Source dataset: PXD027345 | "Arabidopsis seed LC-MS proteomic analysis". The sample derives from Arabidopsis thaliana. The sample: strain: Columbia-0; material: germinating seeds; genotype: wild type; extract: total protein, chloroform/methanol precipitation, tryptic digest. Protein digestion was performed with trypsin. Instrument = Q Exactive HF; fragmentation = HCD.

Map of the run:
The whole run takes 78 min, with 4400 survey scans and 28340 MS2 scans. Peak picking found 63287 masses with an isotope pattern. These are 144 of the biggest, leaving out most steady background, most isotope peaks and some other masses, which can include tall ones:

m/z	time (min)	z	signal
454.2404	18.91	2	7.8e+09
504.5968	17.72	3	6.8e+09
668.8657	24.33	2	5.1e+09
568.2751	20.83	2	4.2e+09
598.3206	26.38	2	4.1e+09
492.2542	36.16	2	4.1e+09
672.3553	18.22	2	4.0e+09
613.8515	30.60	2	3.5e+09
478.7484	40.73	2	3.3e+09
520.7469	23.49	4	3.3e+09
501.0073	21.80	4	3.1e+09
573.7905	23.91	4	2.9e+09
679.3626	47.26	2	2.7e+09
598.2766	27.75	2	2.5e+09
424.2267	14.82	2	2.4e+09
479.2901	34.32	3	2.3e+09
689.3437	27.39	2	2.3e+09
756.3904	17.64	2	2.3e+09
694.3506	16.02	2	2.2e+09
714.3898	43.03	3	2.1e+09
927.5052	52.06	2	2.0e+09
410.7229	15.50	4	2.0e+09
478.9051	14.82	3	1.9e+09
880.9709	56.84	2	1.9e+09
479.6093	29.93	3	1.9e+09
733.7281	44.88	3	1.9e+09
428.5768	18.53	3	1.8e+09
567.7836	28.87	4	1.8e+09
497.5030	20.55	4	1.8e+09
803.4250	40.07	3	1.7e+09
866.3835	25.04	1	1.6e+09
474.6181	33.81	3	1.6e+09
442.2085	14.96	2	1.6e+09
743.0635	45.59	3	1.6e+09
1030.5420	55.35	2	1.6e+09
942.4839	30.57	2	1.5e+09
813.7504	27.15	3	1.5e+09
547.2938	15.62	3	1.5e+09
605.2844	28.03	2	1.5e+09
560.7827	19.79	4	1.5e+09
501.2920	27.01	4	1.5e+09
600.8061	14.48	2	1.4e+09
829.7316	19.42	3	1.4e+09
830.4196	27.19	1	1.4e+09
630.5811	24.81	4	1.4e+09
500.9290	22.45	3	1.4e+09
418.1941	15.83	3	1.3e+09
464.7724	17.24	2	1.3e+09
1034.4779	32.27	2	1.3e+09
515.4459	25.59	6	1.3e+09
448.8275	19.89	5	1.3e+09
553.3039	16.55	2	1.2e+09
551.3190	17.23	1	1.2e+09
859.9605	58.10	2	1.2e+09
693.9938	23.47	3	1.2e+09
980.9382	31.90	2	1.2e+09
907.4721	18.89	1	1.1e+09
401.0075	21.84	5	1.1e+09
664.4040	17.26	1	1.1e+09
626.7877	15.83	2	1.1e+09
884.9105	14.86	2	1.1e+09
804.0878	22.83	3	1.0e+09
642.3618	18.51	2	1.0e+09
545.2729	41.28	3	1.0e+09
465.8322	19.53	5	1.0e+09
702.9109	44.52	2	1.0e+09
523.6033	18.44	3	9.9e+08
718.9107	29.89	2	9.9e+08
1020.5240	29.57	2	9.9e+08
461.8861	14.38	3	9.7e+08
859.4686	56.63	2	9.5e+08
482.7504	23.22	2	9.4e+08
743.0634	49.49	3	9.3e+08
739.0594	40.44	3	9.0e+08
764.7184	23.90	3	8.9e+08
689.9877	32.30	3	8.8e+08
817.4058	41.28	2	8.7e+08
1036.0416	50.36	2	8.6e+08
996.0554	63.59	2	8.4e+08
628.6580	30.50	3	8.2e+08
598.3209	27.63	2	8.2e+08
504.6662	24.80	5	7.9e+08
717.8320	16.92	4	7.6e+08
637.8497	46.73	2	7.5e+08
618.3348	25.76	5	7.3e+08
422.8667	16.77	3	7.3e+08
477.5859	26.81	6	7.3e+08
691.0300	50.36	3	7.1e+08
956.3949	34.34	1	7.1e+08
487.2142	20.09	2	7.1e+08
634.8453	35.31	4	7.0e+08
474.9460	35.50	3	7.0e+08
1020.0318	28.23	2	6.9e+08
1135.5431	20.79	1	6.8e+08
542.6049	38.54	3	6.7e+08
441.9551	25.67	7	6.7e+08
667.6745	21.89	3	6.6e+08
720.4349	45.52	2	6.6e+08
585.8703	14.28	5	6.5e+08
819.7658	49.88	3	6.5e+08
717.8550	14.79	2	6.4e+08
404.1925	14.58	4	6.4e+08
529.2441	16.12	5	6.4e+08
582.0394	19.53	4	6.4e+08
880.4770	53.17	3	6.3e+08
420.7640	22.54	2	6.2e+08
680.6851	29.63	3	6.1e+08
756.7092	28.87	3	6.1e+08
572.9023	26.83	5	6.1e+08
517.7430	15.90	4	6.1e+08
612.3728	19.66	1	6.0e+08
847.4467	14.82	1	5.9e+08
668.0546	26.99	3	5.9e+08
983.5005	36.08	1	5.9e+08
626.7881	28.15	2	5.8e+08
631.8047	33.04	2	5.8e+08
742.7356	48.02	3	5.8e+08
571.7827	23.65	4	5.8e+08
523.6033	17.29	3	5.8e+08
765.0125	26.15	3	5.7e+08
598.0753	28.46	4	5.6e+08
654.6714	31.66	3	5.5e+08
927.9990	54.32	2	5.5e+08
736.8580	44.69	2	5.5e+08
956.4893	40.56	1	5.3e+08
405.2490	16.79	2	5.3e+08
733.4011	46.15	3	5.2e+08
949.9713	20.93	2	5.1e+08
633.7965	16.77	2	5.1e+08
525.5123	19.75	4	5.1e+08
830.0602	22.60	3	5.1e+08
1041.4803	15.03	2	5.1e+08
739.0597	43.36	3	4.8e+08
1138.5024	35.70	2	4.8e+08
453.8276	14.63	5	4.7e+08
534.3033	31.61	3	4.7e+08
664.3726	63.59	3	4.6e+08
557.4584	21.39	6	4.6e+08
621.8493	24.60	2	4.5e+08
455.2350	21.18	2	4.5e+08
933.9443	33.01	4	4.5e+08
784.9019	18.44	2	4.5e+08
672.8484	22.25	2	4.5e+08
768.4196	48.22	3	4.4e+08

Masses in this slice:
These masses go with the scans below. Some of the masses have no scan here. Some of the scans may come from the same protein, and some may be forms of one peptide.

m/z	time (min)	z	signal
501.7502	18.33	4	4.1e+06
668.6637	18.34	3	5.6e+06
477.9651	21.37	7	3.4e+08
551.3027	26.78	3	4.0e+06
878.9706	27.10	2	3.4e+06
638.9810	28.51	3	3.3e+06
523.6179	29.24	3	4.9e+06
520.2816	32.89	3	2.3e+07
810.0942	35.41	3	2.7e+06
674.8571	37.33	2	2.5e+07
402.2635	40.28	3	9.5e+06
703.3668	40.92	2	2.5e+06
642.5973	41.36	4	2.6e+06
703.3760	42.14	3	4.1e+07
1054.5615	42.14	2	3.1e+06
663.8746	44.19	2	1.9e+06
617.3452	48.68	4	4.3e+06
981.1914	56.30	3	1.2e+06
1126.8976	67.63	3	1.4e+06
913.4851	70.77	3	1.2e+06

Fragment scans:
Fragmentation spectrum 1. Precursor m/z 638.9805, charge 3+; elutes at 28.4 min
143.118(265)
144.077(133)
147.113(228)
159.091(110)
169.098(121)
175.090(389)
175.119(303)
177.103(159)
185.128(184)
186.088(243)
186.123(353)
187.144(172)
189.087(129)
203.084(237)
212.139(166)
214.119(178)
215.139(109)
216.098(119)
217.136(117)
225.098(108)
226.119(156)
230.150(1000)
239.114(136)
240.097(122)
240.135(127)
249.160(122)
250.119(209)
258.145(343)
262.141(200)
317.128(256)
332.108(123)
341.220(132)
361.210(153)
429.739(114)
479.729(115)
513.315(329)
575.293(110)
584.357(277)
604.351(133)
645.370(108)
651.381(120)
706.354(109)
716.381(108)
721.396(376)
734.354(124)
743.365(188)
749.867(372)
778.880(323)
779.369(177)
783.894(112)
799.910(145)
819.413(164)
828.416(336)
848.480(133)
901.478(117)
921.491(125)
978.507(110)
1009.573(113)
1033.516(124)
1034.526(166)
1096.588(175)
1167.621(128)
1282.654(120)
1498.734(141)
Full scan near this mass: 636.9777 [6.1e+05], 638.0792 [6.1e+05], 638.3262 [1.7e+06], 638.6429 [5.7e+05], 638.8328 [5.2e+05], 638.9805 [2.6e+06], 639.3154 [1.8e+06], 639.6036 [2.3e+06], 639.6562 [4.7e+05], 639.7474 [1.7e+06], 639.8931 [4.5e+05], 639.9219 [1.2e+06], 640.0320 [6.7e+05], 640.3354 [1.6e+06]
Candidates:
#1 MANVSEDASETKYLLDK with an M+1 precursor [0.99]
From: UTP--glucose-1-phosphate uridylyltransferase 1 (UGP1, P57751)
What each peak is:
175.090 → a2
749.867 → y13^2+
317.128 → b3
203.084 → b2
147.113 → y1
262.141 → y2
1096.588 → y9
1498.734 → y13
1167.621 → y10
332.108 → int SED
1282.654 → y11
651.381 → y5
1009.573 → y8
706.354 → y12^2+

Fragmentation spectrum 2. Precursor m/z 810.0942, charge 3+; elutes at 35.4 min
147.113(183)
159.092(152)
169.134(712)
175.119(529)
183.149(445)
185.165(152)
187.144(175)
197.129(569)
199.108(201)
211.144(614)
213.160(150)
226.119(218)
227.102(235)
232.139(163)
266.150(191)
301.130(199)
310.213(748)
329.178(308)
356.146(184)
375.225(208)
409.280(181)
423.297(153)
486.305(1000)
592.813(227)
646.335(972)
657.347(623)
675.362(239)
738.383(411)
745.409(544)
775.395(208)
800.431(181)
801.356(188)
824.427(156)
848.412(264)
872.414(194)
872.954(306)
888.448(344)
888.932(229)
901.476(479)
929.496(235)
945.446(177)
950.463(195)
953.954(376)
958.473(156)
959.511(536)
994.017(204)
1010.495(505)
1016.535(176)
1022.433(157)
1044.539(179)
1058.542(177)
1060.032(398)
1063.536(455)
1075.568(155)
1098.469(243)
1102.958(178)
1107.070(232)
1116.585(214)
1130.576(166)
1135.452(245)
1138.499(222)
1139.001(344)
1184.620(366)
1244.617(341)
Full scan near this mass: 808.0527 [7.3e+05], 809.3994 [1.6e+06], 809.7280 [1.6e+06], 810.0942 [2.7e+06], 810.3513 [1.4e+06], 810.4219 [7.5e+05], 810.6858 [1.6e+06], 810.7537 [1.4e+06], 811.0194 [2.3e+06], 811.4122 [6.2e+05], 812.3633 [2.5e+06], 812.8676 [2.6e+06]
Candidates:
#1 VPLVLMNSFNTHDDTQKIVEK [0.90]
From: UTP--glucose-1-phosphate uridylyltransferase 1 (UGP1, P57751)
What each peak is:
310.213 → b3
169.134 → a2
657.347 → y11^2+
197.129 → b2
1010.495 → y17^2+
1060.032 → y18^2+
953.954 → y16^2+
375.225 → y3
147.113 → y1
409.280 → b4
1058.542 → y9-17
945.446 → y16-17^2+
1075.568 → y9
423.297 → int PLVL

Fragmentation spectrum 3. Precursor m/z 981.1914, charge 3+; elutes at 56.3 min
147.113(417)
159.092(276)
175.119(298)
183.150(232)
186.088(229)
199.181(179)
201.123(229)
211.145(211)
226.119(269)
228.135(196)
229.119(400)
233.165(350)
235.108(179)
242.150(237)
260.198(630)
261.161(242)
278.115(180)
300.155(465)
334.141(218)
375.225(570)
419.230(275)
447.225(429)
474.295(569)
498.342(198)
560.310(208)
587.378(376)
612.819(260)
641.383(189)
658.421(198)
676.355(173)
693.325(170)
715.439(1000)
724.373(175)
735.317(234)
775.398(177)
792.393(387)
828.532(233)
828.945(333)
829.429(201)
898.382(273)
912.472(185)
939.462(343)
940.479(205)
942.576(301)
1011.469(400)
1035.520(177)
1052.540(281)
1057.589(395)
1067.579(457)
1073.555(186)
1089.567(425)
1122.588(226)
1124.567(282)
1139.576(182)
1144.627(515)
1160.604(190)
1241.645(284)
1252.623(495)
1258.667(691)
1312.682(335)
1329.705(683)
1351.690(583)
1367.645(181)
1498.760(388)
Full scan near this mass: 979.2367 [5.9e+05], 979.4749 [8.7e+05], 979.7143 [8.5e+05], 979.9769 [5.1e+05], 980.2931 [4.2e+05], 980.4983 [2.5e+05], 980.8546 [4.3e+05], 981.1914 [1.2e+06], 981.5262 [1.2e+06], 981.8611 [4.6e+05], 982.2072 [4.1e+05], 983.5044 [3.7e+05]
Candidates:
#1 LDAFLSQGKEYVFIANSDNLGAIVDLK with an M+1 precursor [0.99]
From: UTP--glucose-1-phosphate uridylyltransferase 1 (UGP1, P57751)
What each peak is:
715.439 → y7
1258.667 → y12
1329.705 → y13
260.198 → y2
1351.690 → b12
375.225 → y3
474.295 → y4
1144.627 → y11
1252.623 → b11
300.155 → b3
447.225 → b4
1089.567 → b10
147.113 → y1
229.119 → b2
1057.589 → y10
1498.760 → b13
587.378 → y5
233.165 → int FL-28
1312.682 → y13-17
942.576 → y9
1241.645 → y12-17
419.230 → a4
261.161 → int FL
242.150 → int LGA
828.532 → y8
186.088 → int QG
201.123 → a2
334.141 → int DAF
560.310 → b5
658.421 → y6
228.135 → int NL
641.383 → y6-17
775.398 → b7
676.355 → b12^2+

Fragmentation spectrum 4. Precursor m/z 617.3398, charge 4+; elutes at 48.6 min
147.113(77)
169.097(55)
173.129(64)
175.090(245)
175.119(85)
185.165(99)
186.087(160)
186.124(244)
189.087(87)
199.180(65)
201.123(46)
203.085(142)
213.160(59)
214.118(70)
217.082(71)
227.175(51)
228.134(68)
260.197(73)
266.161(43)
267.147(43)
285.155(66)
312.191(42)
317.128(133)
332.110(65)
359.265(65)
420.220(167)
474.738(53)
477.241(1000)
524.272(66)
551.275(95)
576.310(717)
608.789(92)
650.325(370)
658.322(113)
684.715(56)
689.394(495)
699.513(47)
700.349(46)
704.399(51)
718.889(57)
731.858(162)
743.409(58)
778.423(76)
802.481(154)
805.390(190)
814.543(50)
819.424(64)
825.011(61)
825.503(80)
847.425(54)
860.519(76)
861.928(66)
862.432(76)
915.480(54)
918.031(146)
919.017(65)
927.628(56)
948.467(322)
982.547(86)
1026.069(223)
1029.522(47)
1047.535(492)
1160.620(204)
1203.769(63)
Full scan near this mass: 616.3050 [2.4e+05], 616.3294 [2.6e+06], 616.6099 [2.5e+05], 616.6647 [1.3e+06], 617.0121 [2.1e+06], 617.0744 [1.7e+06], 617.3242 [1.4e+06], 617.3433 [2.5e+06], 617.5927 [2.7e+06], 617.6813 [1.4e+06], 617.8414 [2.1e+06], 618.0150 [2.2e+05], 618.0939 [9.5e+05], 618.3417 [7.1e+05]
Candidates:
#1 MANVSEDASETKYLLDKLVVLK [0.99]
From: UTP--glucose-1-phosphate uridylyltransferase 1 (UGP1, P57751)
What each peak is:
948.467 → b17^2+
175.090 → a2
1026.069 → y18^2+
1160.620 → b21^2+
918.031 → y16^2+
203.085 → b2
317.128 → b3
982.547 → y17^2+
147.113 → y1
860.519 → y15^2+
260.197 → y2
285.155 → int ANV
332.110 → int SED
359.265 → y3
1203.769 → y10
927.628 → y8
814.543 → y7
699.513 → y6
Likely interfering peptide: LSFKDIDEVILVGGSTR (3+, m/z 617.01): y1 175.119, b2 201.123, y4 420.220, y5 477.241, y6 576.310, y7 689.394, b6 704.399, y8 802.481, b7 819.424, b9 1047.535

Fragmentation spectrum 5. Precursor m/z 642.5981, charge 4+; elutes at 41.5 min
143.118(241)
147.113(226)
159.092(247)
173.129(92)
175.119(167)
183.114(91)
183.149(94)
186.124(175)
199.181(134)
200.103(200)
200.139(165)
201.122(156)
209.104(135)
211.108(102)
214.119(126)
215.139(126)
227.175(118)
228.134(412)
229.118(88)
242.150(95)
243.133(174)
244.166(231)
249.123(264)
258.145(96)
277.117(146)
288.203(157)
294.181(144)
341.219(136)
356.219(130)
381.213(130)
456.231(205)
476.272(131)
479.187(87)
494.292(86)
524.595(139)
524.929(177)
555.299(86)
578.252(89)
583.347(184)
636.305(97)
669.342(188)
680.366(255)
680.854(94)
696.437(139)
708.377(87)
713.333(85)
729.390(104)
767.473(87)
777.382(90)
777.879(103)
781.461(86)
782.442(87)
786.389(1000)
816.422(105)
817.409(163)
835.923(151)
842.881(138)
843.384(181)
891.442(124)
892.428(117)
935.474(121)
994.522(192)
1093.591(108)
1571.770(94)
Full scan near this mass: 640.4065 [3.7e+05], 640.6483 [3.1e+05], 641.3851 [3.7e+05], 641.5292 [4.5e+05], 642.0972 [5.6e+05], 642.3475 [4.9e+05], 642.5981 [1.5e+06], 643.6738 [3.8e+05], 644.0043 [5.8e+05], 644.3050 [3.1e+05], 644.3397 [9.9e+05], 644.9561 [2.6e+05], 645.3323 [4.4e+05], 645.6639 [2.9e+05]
Candidates:
#1 VQLLEIAQVPDEHVNEFKSIEK with an M+2 precursor [0.99]
From: UTP--glucose-1-phosphate uridylyltransferase 1 (UGP1, P57751) (or a close relative)
What each peak is:
786.389 → y13^2+
228.134 → b2
147.113 → y1
994.522 → y8
583.347 → b5
524.929 → y13^3+ iso1
200.139 → a2
835.923 → y14^2+
524.595 → y13^3+
341.219 → b3
476.272 → y4
356.219 → int LLE
891.442 → y15-17^2+
935.474 → y16^2+
1093.591 → y9
777.879 → y13-17^2+
211.108 → b2-17
258.145 → y2-18
1571.770 → y13
777.382 → y13-18^2+
479.187 → int PDEH
767.473 → b7

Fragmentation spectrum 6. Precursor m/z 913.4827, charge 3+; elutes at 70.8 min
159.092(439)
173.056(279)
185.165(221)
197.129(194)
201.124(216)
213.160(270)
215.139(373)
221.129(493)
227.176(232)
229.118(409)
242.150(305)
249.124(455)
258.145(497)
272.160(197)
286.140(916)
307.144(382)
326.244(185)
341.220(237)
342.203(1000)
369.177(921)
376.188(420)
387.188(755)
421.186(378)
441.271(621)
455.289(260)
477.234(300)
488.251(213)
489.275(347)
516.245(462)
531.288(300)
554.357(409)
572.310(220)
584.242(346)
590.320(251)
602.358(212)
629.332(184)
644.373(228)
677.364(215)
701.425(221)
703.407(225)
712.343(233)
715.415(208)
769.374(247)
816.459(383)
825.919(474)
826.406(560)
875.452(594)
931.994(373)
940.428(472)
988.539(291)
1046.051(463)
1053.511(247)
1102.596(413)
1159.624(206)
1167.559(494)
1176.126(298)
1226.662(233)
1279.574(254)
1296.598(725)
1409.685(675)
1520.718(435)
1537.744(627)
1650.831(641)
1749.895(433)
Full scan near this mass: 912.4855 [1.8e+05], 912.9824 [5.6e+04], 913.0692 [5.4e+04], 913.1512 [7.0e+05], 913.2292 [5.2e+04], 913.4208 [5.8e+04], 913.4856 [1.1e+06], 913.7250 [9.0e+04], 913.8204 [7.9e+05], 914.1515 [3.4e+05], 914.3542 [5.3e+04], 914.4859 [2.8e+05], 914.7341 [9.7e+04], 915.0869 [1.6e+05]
Candidates:
#1 DGLTFLDLIVIQIENLNNKYNC[Carbamidomethyl]K with an M+1 precursor [0.99]
From: UTP--glucose-1-phosphate uridylyltransferase 1 (UGP1, P57751)
What each peak is:
342.203 → int LDL
369.177 → b4-18
286.140 → b3
387.188 → b4
1296.598 → y10
1409.685 → y11
1650.831 → y13
1537.744 → y12
441.271 → int DLIV
875.452 → b8
258.145 → a3
1167.559 → y9
221.129 → int TF-28
825.919 → y13^2+
940.428 → y7
1046.051 → y17^2+
516.245 → b5-18
249.124 → int TF
1520.718 → y12-17
1749.895 → y14
376.188 → int FLD
1102.596 → y18^2+
229.118 → int LD
307.144 → y2
421.186 → y3
931.994 → y15^2+
215.139 → int LT
489.275 → int FLDL
242.150 → int IQ
477.234 → int TFLD
1176.126 → y19^2+
988.539 → b9
173.056 → b2
213.160 → int IV
455.289 → int LDLI
1279.574 → y10-17
769.374 → y12^2+
1053.511 → y8
341.220 → int VIQ
712.343 → y5
227.176 → int LI
185.165 → int IV-28
201.124 → int LD-28
272.160 → int GLT
197.129 → int LT-18
326.244 → int LIV
629.332 → b6-18

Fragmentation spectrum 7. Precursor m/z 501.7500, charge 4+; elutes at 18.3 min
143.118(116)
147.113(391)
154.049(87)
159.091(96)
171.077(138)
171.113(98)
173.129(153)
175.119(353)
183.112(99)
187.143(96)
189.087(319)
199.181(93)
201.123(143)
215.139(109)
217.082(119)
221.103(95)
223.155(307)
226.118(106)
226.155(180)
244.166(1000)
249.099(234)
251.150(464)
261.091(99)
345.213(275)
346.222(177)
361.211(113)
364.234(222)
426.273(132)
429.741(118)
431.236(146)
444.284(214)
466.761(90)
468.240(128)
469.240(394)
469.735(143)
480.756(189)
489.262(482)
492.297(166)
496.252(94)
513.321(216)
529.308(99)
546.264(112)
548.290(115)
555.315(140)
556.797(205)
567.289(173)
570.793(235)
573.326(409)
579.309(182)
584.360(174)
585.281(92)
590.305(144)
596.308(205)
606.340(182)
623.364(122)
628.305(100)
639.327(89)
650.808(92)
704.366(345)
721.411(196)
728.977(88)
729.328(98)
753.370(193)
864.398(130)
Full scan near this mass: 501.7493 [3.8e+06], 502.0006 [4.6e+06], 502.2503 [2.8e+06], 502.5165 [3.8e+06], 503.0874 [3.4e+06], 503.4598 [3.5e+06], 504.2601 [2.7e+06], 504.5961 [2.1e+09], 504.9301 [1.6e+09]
Candidates:
#1 HLIQNKNEYC[Carbamidomethyl]MEVTPK [0.99]
From: UTP--glucose-1-phosphate uridylyltransferase 1 (UGP1, P57751) (or a close relative)
What each peak is:
244.166 → y2
489.262 → b8^2+
251.150 → b2
573.326 → y5
147.113 → y1
704.366 → y6
223.155 → a2
345.213 → y3
570.793 → b9^2+
364.234 → b3
444.284 → y4
606.340 → b5
226.155 → y2-18
346.222 → b3-18
492.297 → b4
173.129 → int VT-28
201.123 → int VT
555.315 → y5-18
426.273 → y4-18
864.398 → y7
261.091 → int ME
183.112 → int VT-18
585.281 → y14^3+
650.808 → b10^2+

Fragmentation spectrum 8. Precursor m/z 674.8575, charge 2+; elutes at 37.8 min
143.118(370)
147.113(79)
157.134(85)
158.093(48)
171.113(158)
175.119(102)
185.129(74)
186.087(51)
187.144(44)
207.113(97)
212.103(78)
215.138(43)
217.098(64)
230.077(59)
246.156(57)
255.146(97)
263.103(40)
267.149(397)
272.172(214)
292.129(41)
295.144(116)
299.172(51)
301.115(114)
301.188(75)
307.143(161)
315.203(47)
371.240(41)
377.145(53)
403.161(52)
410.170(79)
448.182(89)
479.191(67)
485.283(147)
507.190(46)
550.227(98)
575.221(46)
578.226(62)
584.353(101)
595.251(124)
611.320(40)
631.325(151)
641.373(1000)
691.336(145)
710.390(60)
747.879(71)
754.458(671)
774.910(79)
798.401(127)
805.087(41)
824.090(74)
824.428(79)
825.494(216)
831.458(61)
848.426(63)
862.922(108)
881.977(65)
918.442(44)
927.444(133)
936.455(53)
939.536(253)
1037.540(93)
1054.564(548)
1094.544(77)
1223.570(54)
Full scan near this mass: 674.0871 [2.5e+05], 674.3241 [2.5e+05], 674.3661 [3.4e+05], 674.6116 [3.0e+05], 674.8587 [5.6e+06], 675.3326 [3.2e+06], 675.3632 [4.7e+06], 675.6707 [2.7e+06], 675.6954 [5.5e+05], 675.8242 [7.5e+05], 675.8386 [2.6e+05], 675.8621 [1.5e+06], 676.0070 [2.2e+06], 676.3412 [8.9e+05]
Candidates:
#1 FFDNAIGVNVPR [0.99]
From: UTP--glucose-1-phosphate uridylyltransferase 1 (UGP1, P57751) (or a close relative)
What each peak is:
641.373 → y6
754.458 → y7
1054.564 → y10
267.149 → a2
143.118 → int IG-28
939.536 → y9
825.494 → y8
272.172 → y2
171.113 → int IG
485.283 → y4
595.251 → b5
295.144 → b2
301.115 → int DNA
175.119 → y1
584.353 → y5
255.146 → y2-17
1037.540 → y10-17
448.182 → int FDNA
157.134 → int AI-28
410.170 → b3
185.129 → int AI
578.226 → b5-17
230.077 → int DN
377.145 → int FDN
186.087 → int NA
299.172 → int NAI
158.093 → y1-17
507.190 → b4-17
371.240 → y3
263.103 → int FD

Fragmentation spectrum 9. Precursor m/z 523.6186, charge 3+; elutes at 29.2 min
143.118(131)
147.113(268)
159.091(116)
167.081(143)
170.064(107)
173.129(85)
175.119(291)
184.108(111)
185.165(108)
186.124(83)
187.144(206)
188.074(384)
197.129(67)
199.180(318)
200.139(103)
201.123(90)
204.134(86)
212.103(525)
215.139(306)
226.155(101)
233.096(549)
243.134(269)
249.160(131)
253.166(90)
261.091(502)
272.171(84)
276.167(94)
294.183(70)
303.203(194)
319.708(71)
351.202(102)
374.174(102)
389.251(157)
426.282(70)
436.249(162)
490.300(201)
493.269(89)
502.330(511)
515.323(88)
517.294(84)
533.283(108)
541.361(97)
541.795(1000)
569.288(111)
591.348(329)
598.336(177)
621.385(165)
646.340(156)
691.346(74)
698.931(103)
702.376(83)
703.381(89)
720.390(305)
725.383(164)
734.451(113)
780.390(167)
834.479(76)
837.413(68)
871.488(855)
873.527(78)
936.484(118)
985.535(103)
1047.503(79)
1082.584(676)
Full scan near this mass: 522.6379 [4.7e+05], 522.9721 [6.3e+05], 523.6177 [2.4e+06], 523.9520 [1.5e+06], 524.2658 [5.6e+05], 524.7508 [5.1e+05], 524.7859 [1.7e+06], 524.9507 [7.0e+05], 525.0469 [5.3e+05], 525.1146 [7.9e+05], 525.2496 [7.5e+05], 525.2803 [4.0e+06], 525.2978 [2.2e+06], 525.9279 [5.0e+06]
Candidates:
#1 MEIIPNPKEVDGVK [0.98]
From: UTP--glucose-1-phosphate uridylyltransferase 1 (UGP1, P57751) (or a close relative)
What each peak is:
541.795 → y10^2+
871.488 → y8
1082.584 → y10
233.096 → a2
212.103 → int PN
261.091 → b2
215.139 → int EI-28
243.134 → int EI
147.113 → y1
303.203 → y3
598.336 → y11^2+
436.249 → y8^2+
646.340 → y6
184.108 → int PN-28
533.283 → y10-17^2+
985.535 → y9
374.174 → b3
226.155 → int PK
493.269 → y9^2+
517.294 → y5

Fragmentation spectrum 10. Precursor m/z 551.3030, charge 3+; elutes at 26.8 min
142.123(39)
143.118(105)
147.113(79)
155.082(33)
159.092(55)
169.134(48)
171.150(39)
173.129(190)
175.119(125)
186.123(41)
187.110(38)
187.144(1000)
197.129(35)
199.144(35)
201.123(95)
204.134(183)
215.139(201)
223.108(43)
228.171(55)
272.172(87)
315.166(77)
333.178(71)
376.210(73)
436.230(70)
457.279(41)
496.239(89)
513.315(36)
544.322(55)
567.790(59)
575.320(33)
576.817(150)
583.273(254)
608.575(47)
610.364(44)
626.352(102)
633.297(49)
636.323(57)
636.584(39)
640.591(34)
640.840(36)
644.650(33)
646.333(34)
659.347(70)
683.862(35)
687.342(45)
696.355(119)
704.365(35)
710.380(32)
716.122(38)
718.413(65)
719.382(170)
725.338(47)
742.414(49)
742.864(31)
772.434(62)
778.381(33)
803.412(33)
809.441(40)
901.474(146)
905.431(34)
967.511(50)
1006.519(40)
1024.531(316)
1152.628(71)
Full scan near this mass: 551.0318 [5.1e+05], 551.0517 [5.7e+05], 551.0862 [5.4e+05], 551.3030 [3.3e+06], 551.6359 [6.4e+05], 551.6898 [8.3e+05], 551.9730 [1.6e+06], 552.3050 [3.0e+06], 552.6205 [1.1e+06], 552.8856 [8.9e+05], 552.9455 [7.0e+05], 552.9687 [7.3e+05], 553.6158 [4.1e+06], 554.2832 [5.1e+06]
Candidates:
#1 TLADVKGGTLISYEGK [0.99]
From: UTP--glucose-1-phosphate uridylyltransferase 1 (UGP1, P57751) (or a close relative)
What each peak is:
187.144 → a2
1024.531 → y10
583.273 → y5
215.139 → b2
173.129 → int IS-28
204.134 → y2
719.382 → y14^2+
576.817 → y11^2+
696.355 → y6
626.352 → y12^2+
201.123 → int IS
496.239 → y4
147.113 → y1
315.166 → y3-18
333.178 → y3
1152.628 → y11
228.171 → int VK
967.511 → y9
742.414 → b8
186.123 → y2-18
1006.519 → y10-18
809.441 → y7
187.110 → y2-17
683.862 → y13^2+
197.129 → b2-18
710.380 → y14-18^2+

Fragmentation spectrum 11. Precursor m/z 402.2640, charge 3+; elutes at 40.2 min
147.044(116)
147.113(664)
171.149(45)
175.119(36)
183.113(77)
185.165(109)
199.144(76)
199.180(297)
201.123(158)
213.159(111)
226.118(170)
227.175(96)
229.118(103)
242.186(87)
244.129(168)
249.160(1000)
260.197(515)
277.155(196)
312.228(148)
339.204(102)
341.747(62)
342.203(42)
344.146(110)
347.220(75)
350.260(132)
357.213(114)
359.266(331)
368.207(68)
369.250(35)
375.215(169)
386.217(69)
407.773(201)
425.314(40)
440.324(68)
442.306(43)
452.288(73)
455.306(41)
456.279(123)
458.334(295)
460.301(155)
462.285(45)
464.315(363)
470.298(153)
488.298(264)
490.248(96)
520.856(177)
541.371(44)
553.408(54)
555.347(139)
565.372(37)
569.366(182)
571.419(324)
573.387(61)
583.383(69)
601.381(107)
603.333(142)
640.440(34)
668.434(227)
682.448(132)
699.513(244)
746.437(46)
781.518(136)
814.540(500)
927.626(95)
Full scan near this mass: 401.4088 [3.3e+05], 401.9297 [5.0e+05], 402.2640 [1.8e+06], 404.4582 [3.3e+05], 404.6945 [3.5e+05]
Candidates:
#1 YLLDKLVVLK with an M+1 precursor [0.99]
From: UTP--glucose-1-phosphate uridylyltransferase 1 (UGP1, P57751)
What each peak is:
249.160 → a2
147.113 → y1
260.197 → y2
814.540 → y7
464.315 → y8^2+
359.266 → y3
571.419 → y5
199.180 → int LL-28
458.334 → y4
699.513 → y6
407.773 → y7^2+
277.155 → b2
520.856 → y9^2+
244.129 → int DK
201.123 → int LD-28
470.298 → int LLDK
312.228 → int LVV
350.260 → y6^2+
456.279 → int DKLV
357.213 → int LDK
213.159 → int LV
185.165 → int LV-28
229.118 → int LD
227.175 → int LL
927.626 → y8
242.186 → y2-18
199.144 → int VV
440.324 → y4-18
341.747 → y6-17^2+
171.149 → int VV-28
342.203 → int LLD
455.306 → y8-18^2+
425.314 → int LVVL

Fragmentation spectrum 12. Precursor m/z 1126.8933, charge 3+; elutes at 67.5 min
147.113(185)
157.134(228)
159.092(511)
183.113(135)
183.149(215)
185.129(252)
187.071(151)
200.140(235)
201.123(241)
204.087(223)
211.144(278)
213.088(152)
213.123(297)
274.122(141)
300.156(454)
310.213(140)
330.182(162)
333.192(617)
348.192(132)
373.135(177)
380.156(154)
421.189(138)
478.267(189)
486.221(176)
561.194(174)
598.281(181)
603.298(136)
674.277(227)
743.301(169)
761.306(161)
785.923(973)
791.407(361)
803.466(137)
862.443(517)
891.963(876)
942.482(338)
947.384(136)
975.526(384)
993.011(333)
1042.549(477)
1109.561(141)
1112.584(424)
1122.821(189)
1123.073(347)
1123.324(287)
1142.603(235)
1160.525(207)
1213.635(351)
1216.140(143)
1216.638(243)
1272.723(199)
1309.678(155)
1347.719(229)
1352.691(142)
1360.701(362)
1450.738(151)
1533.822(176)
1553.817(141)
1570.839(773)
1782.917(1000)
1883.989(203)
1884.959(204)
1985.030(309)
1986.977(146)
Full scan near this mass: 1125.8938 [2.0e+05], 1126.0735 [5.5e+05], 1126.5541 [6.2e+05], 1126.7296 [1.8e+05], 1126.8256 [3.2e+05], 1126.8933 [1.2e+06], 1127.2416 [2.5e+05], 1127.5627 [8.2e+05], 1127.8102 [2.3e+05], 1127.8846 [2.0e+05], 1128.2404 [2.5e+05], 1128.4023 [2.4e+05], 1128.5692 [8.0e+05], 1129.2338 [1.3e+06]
Candidates:
#1 IADADGMSWFSIVTTPDPIFTHLAGNTSVWK with an M+1 precursor [0.99]
From: hypothetical protein (AT9943_LOCUS613, A0A7G2DV64)
What each peak is:
1782.917 → y16
785.923 → y14^2+
891.963 → y16^2+
1570.839 → y14
333.192 → y2
862.443 → y8
159.092 → immonium W
1042.549 → y19^2+
300.156 → b3
1112.584 → y10
975.526 → y9
1360.701 → y12
791.407 → y7
1213.635 → y11
942.482 → y17^2+
993.011 → y18^2+
1985.030 → y18
211.144 → int PI
185.129 → b2
1216.638 → y22^2+ iso1
201.123 → int SI
1142.603 → y21^2+
157.134 → a2
674.277 → b7
183.149 → int PI-28
147.113 → y1
373.135 → int ADAD
486.221 → b5
743.301 → b8-18
330.182 → int FSI-18
213.088 → int PD
187.071 → int AD
1216.140 → y22^2+
1352.691 → y24^2+
1553.817 → y14-17
421.189 → int SWF
947.384 → b9
183.113 → int SI-18
348.192 → int FSI

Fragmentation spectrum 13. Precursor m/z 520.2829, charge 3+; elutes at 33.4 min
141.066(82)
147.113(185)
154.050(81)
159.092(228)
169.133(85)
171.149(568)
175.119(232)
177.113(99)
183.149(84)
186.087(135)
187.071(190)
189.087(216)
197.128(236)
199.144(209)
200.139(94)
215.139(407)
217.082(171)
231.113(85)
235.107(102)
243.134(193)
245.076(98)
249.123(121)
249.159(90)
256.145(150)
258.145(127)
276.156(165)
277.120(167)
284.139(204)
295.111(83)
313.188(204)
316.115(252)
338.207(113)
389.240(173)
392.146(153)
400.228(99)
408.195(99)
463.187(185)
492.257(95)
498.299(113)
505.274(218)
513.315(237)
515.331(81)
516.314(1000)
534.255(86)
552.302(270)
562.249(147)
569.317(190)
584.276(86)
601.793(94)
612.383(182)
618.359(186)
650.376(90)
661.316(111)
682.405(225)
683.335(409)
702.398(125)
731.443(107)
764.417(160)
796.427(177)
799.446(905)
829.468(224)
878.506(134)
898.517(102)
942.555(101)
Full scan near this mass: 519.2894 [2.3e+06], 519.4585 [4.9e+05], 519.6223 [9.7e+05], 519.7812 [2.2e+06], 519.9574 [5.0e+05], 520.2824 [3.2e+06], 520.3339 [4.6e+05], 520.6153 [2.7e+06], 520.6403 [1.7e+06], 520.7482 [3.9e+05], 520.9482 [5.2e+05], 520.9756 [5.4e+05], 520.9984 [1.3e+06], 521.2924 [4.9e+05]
Candidates:
#1 VVADEFVPWPSKGK [0.90]
From: UTP--glucose-1-phosphate uridylyltransferase 1 (UGP1, P57751) (or a close relative)
What each peak is:
516.314 → y5
799.446 → y7
171.149 → a2
316.115 → int ADE
159.092 → immonium W
199.144 → b2
313.188 → int PSK
147.113 → y1
392.146 → int DEF
702.398 → y6
498.299 → y5-18
661.316 → b6
898.517 → y8
400.228 → y7^2+

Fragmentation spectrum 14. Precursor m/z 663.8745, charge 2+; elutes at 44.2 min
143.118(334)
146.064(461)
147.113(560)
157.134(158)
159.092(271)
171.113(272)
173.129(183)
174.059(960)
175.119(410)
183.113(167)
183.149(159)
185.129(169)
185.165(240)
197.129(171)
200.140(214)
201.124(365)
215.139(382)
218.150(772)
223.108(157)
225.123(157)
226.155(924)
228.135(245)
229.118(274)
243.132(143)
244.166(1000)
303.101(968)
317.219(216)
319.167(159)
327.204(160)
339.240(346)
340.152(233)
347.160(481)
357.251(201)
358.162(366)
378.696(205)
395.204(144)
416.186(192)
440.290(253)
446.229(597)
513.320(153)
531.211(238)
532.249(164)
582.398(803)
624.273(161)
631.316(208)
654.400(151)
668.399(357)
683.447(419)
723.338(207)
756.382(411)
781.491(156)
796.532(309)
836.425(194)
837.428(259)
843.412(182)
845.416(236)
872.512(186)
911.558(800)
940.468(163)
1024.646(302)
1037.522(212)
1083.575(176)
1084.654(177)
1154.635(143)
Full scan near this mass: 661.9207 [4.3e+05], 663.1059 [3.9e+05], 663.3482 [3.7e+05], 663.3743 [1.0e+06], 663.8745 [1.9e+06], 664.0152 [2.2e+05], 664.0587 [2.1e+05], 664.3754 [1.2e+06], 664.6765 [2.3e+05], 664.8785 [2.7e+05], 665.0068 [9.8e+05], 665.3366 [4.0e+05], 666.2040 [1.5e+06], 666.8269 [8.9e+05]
Candidates:
#1 [Acetyl]-MELDLTPKLPK [0.99]
From: hypothetical protein (AT9943_LOCUS613, A0A7G2DV64)
What each peak is:
244.166 → y2
303.101 → b2
174.059 → b1
226.155 → y2-18
582.398 → y5
911.558 → y8
147.113 → y1
146.064 → a1
683.447 → y6
358.162 → int ELD
339.240 → y3-18
796.532 → y7
1024.646 → y9
440.290 → int LTPK
531.211 → b4
340.152 → int ELD-18
357.251 → y3
416.186 → b3
1083.575 → b9
327.204 → int TPK

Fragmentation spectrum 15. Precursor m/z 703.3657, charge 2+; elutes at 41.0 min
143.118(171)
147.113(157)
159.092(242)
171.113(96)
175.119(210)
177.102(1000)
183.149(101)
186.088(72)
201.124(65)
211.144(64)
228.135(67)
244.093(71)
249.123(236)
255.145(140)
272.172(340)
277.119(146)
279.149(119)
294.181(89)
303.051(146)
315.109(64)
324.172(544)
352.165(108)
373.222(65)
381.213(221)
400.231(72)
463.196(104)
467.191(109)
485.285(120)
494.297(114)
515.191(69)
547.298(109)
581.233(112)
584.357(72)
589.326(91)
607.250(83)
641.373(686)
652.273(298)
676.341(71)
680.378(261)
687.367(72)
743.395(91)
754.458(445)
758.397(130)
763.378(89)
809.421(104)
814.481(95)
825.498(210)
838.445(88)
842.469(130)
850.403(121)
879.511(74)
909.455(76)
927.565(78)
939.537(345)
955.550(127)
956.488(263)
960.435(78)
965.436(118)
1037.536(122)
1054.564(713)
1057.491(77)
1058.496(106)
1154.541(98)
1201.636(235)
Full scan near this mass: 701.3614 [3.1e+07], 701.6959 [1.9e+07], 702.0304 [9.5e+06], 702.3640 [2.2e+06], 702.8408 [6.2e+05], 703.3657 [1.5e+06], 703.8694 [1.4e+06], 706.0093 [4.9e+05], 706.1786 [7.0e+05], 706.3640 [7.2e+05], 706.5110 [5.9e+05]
Against scan 8, this peptide measures about 57.02 Da heavier. Recurring here: that scan's y2, y4, y5, y6, y7, y8, y9 and y10. Moved by the same mass: scan 8's b2 to 352.165, b3 to 467.191, b5 to 652.273.
Candidates:
#1 [Carbamidomethyl]-FFDNAIGVNVPR [0.85]
From: UTP--glucose-1-phosphate uridylyltransferase 1 (UGP1, P57751) (or a close relative)
What each peak is:
177.102 → a1
1054.564 → y10
641.373 → y6
324.172 → a2
754.458 → y7
939.537 → y9
272.172 → y2
652.273 → b5
1201.636 → y11
825.498 → y8
175.119 → y1
143.118 → int IG-28
255.145 → y2-17
1037.536 → y10-17
485.285 → y4
581.233 → b4
467.191 → b3
352.165 → b2
171.113 → int IG
584.357 → y5
186.088 → int NA

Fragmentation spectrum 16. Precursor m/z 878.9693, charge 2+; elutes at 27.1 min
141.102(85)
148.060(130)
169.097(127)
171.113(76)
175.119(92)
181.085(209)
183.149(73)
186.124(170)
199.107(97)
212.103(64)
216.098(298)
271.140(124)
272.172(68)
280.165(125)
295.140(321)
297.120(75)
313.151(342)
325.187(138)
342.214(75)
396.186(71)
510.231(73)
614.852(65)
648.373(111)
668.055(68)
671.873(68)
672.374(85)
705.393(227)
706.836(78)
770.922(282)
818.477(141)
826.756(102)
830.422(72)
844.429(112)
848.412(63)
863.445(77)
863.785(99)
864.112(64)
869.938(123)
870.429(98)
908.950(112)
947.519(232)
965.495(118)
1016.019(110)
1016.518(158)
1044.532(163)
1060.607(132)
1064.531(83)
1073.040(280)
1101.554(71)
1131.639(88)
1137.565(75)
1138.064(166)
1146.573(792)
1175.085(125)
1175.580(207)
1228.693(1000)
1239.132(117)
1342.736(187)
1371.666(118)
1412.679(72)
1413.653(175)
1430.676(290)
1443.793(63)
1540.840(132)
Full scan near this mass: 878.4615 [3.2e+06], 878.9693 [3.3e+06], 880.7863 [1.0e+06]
Candidates:
#1 TNPTNPAIELGPEFKK with an M+1 precursor [0.99]
From: UTP--glucose-1-phosphate uridylyltransferase 1 (UGP1, P57751)
What each peak is:
1228.693 → y11
313.151 → b3
295.140 → b3-18
216.098 → b2
770.922 → y14^2+
947.519 → y8
705.393 → y6
1342.736 → y12
818.477 → y7
1060.607 → y9
1540.840 → y14
169.097 → int PA
648.373 → y5
199.107 → int PT
1131.639 → y10
141.102 → int PA-28
672.374 → y12^2+ iso1
171.113 → int LG
510.231 → b5-18
396.186 → b4-18
671.873 → y12^2+
614.852 → y11^2+
212.103 → int NP
1443.793 → y13

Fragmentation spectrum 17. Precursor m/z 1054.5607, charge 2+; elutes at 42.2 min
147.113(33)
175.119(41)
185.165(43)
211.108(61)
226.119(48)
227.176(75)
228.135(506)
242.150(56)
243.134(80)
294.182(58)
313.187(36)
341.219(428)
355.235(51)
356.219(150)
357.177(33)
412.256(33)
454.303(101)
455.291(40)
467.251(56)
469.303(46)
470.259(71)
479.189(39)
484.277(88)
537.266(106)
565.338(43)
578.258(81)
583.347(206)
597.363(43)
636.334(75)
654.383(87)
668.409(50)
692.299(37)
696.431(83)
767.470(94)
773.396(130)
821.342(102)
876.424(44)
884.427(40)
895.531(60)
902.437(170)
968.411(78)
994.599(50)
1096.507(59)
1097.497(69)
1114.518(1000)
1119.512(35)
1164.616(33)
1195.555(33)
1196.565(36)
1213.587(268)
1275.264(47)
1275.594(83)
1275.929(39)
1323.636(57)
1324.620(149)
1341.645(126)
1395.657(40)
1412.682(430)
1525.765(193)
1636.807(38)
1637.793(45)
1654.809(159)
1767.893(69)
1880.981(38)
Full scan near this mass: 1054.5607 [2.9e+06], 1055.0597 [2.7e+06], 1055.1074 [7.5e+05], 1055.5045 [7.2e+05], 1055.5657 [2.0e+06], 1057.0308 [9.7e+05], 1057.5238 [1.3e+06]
Candidates:
#1 VQLLEIAQVPDEHVNEFK [0.99]
From: UTP--glucose-1-phosphate uridylyltransferase 1 (UGP1, P57751) (or a close relative)
What each peak is:
1114.518 → y9
228.135 → b2
1412.682 → y12
341.219 → b3
1213.587 → y10
583.347 → b5
1525.765 → y13
902.437 → y7
1654.809 → y14
356.219 → int LLE
1324.620 → y11-17
773.396 → y6
1341.645 → y11
537.266 → y4
454.303 → b4
767.470 → b7
484.277 → int QLLE
696.431 → b6
578.258 → int PDEHV
243.134 → int LE
227.176 → int LL
636.334 → y5
1097.497 → y9-17
1767.893 → y15
211.108 → b2-17
895.531 → b8
1096.507 → y9-18
294.182 → y2
1323.636 → y11-18
242.150 → int QL
355.235 → int QLL
994.599 → b9
469.303 → int LLEI
1637.793 → y14-17
565.338 → b5-18
1395.657 → y12-17
884.427 → y7-18
479.189 → int PDEH
1636.807 → y14-18
1880.981 → y16
692.299 → int PDEHVN
313.187 → int IAQ
1196.565 → y10-17
412.256 → int IAQV
147.113 → y1

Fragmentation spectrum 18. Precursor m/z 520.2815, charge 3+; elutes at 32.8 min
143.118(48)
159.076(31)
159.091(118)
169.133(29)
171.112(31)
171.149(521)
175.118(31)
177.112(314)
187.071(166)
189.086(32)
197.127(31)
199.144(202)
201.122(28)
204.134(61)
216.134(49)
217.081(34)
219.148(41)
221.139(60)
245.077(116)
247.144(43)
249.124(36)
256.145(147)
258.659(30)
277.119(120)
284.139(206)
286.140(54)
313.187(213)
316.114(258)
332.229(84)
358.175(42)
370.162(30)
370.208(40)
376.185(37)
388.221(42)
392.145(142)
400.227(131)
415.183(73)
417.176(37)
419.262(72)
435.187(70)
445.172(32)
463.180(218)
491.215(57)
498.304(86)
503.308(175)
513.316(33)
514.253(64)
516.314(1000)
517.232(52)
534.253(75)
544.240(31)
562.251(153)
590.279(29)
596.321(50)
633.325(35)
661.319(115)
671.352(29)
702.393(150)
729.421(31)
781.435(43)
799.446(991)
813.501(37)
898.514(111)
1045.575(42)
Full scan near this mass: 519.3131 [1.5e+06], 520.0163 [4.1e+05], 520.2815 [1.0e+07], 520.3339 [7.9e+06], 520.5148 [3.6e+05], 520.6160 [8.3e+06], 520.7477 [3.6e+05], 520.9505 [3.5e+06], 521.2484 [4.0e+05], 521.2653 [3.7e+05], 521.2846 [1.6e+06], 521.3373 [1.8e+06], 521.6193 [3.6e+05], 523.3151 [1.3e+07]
Same precursor as scan 13. Shared peaks include that scan's b2, b6, y5, y6, y7, y7^2+ and y8.
Candidates:
#1 VVADEFVPWPSKGK [0.99]
From: UTP--glucose-1-phosphate uridylyltransferase 1 (UGP1, P57751) (or a close relative)
What each peak is:
516.314 → y5
799.446 → y7
171.149 → a2
316.114 → int ADE
463.180 → int ADEF
313.187 → int PSK
284.139 → int PW
199.144 → b2
187.071 → int AD
702.393 → y6
256.145 → int PW-28
392.145 → int DEF
400.227 → y7^2+
277.119 → int EF
159.091 → immonium W
245.077 → int DE
661.319 → b6
898.514 → y8
498.304 → y5-18
332.229 → y3
415.183 → int VADE
419.262 → y4
514.253 → b5
204.134 → y2
491.215 → int DEFV
286.140 → int VAD
596.321 → int PWPSK
216.134 → int SK
143.118 → int VA-28
781.435 → y7-18
247.144 → int FV
358.175 → int EFV-18
1045.575 → y9
219.148 → int FV-28
370.208 → int PSKG
376.185 → int EFV
249.124 → int EF-28
633.325 → a6
217.081 → int DE-28
171.112 → int VA
197.127 → int VP
159.076 → int AD-28
258.659 → y5^2+
169.133 → int VP-28

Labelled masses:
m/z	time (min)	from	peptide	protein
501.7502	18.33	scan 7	HLIQNKNEYC[Carbamidomethyl]MEVTPK	UGP1 (or a close relative)
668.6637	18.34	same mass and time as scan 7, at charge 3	HLIQNKNEYC[Carbamidomethyl]MEVTPK	UGP1 (or a close relative)
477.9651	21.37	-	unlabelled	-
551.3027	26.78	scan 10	TLADVKGGTLISYEGK	UGP1 (or a close relative)
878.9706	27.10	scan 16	TNPTNPAIELGPEFKK with an M+1 precursor	UGP1
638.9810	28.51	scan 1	MANVSEDASETKYLLDK with an M+1 precursor	UGP1
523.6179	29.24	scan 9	MEIIPNPKEVDGVK	UGP1 (or a close relative)
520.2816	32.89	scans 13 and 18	VVADEFVPWPSKGK	UGP1 (or a close relative)
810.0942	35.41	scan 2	VPLVLMNSFNTHDDTQKIVEK	UGP1
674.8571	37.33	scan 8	FFDNAIGVNVPR	UGP1 (or a close relative)
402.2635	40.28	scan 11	YLLDKLVVLK with an M+1 precursor	UGP1
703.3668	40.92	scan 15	[Carbamidomethyl]-FFDNAIGVNVPR	UGP1 (or a close relative)
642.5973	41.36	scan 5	VQLLEIAQVPDEHVNEFKSIEK with an M+2 precursor	UGP1 (or a close relative)
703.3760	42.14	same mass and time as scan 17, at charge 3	VQLLEIAQVPDEHVNEFK	UGP1 (or a close relative)
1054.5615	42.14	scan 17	VQLLEIAQVPDEHVNEFK	UGP1 (or a close relative)
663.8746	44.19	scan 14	[Acetyl]-MELDLTPKLPK	hypothetical protein (A0A7G2DV64)
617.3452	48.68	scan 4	MANVSEDASETKYLLDKLVVLK	UGP1
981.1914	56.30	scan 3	LDAFLSQGKEYVFIANSDNLGAIVDLK with an M+1 precursor	UGP1
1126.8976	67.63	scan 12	IADADGMSWFSIVTTPDPIFTHLAGNTSVWK with an M+1 precursor	hypothetical protein (A0A7G2DV64)
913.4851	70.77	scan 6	DGLTFLDLIVIQIENLNNKYNC[Carbamidomethyl]K with an M+1 precursor	UGP1

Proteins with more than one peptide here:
- Scans 1, 2, 3, 4, 5, 6, 7, 8, 9, 10, 11, 13, 15, 16, 17 and 18: 14 peptides of UTP--glucose-1-phosphate uridylyltransferase 1 (UGP1, P57751). These scans cover residues 64-85, 107-150, 169-182, 206-232, 236-289, 316-329, 343-354 and 388-403 of its 470 residues. 7 of the peptides could also come from a close relative.
- Scans 12 and 14: 2 peptides of hypothetical protein (AT9943_LOCUS613, A0A7G2DV64). These scans cover residues 1-11 and 290-320 of its 703 residues.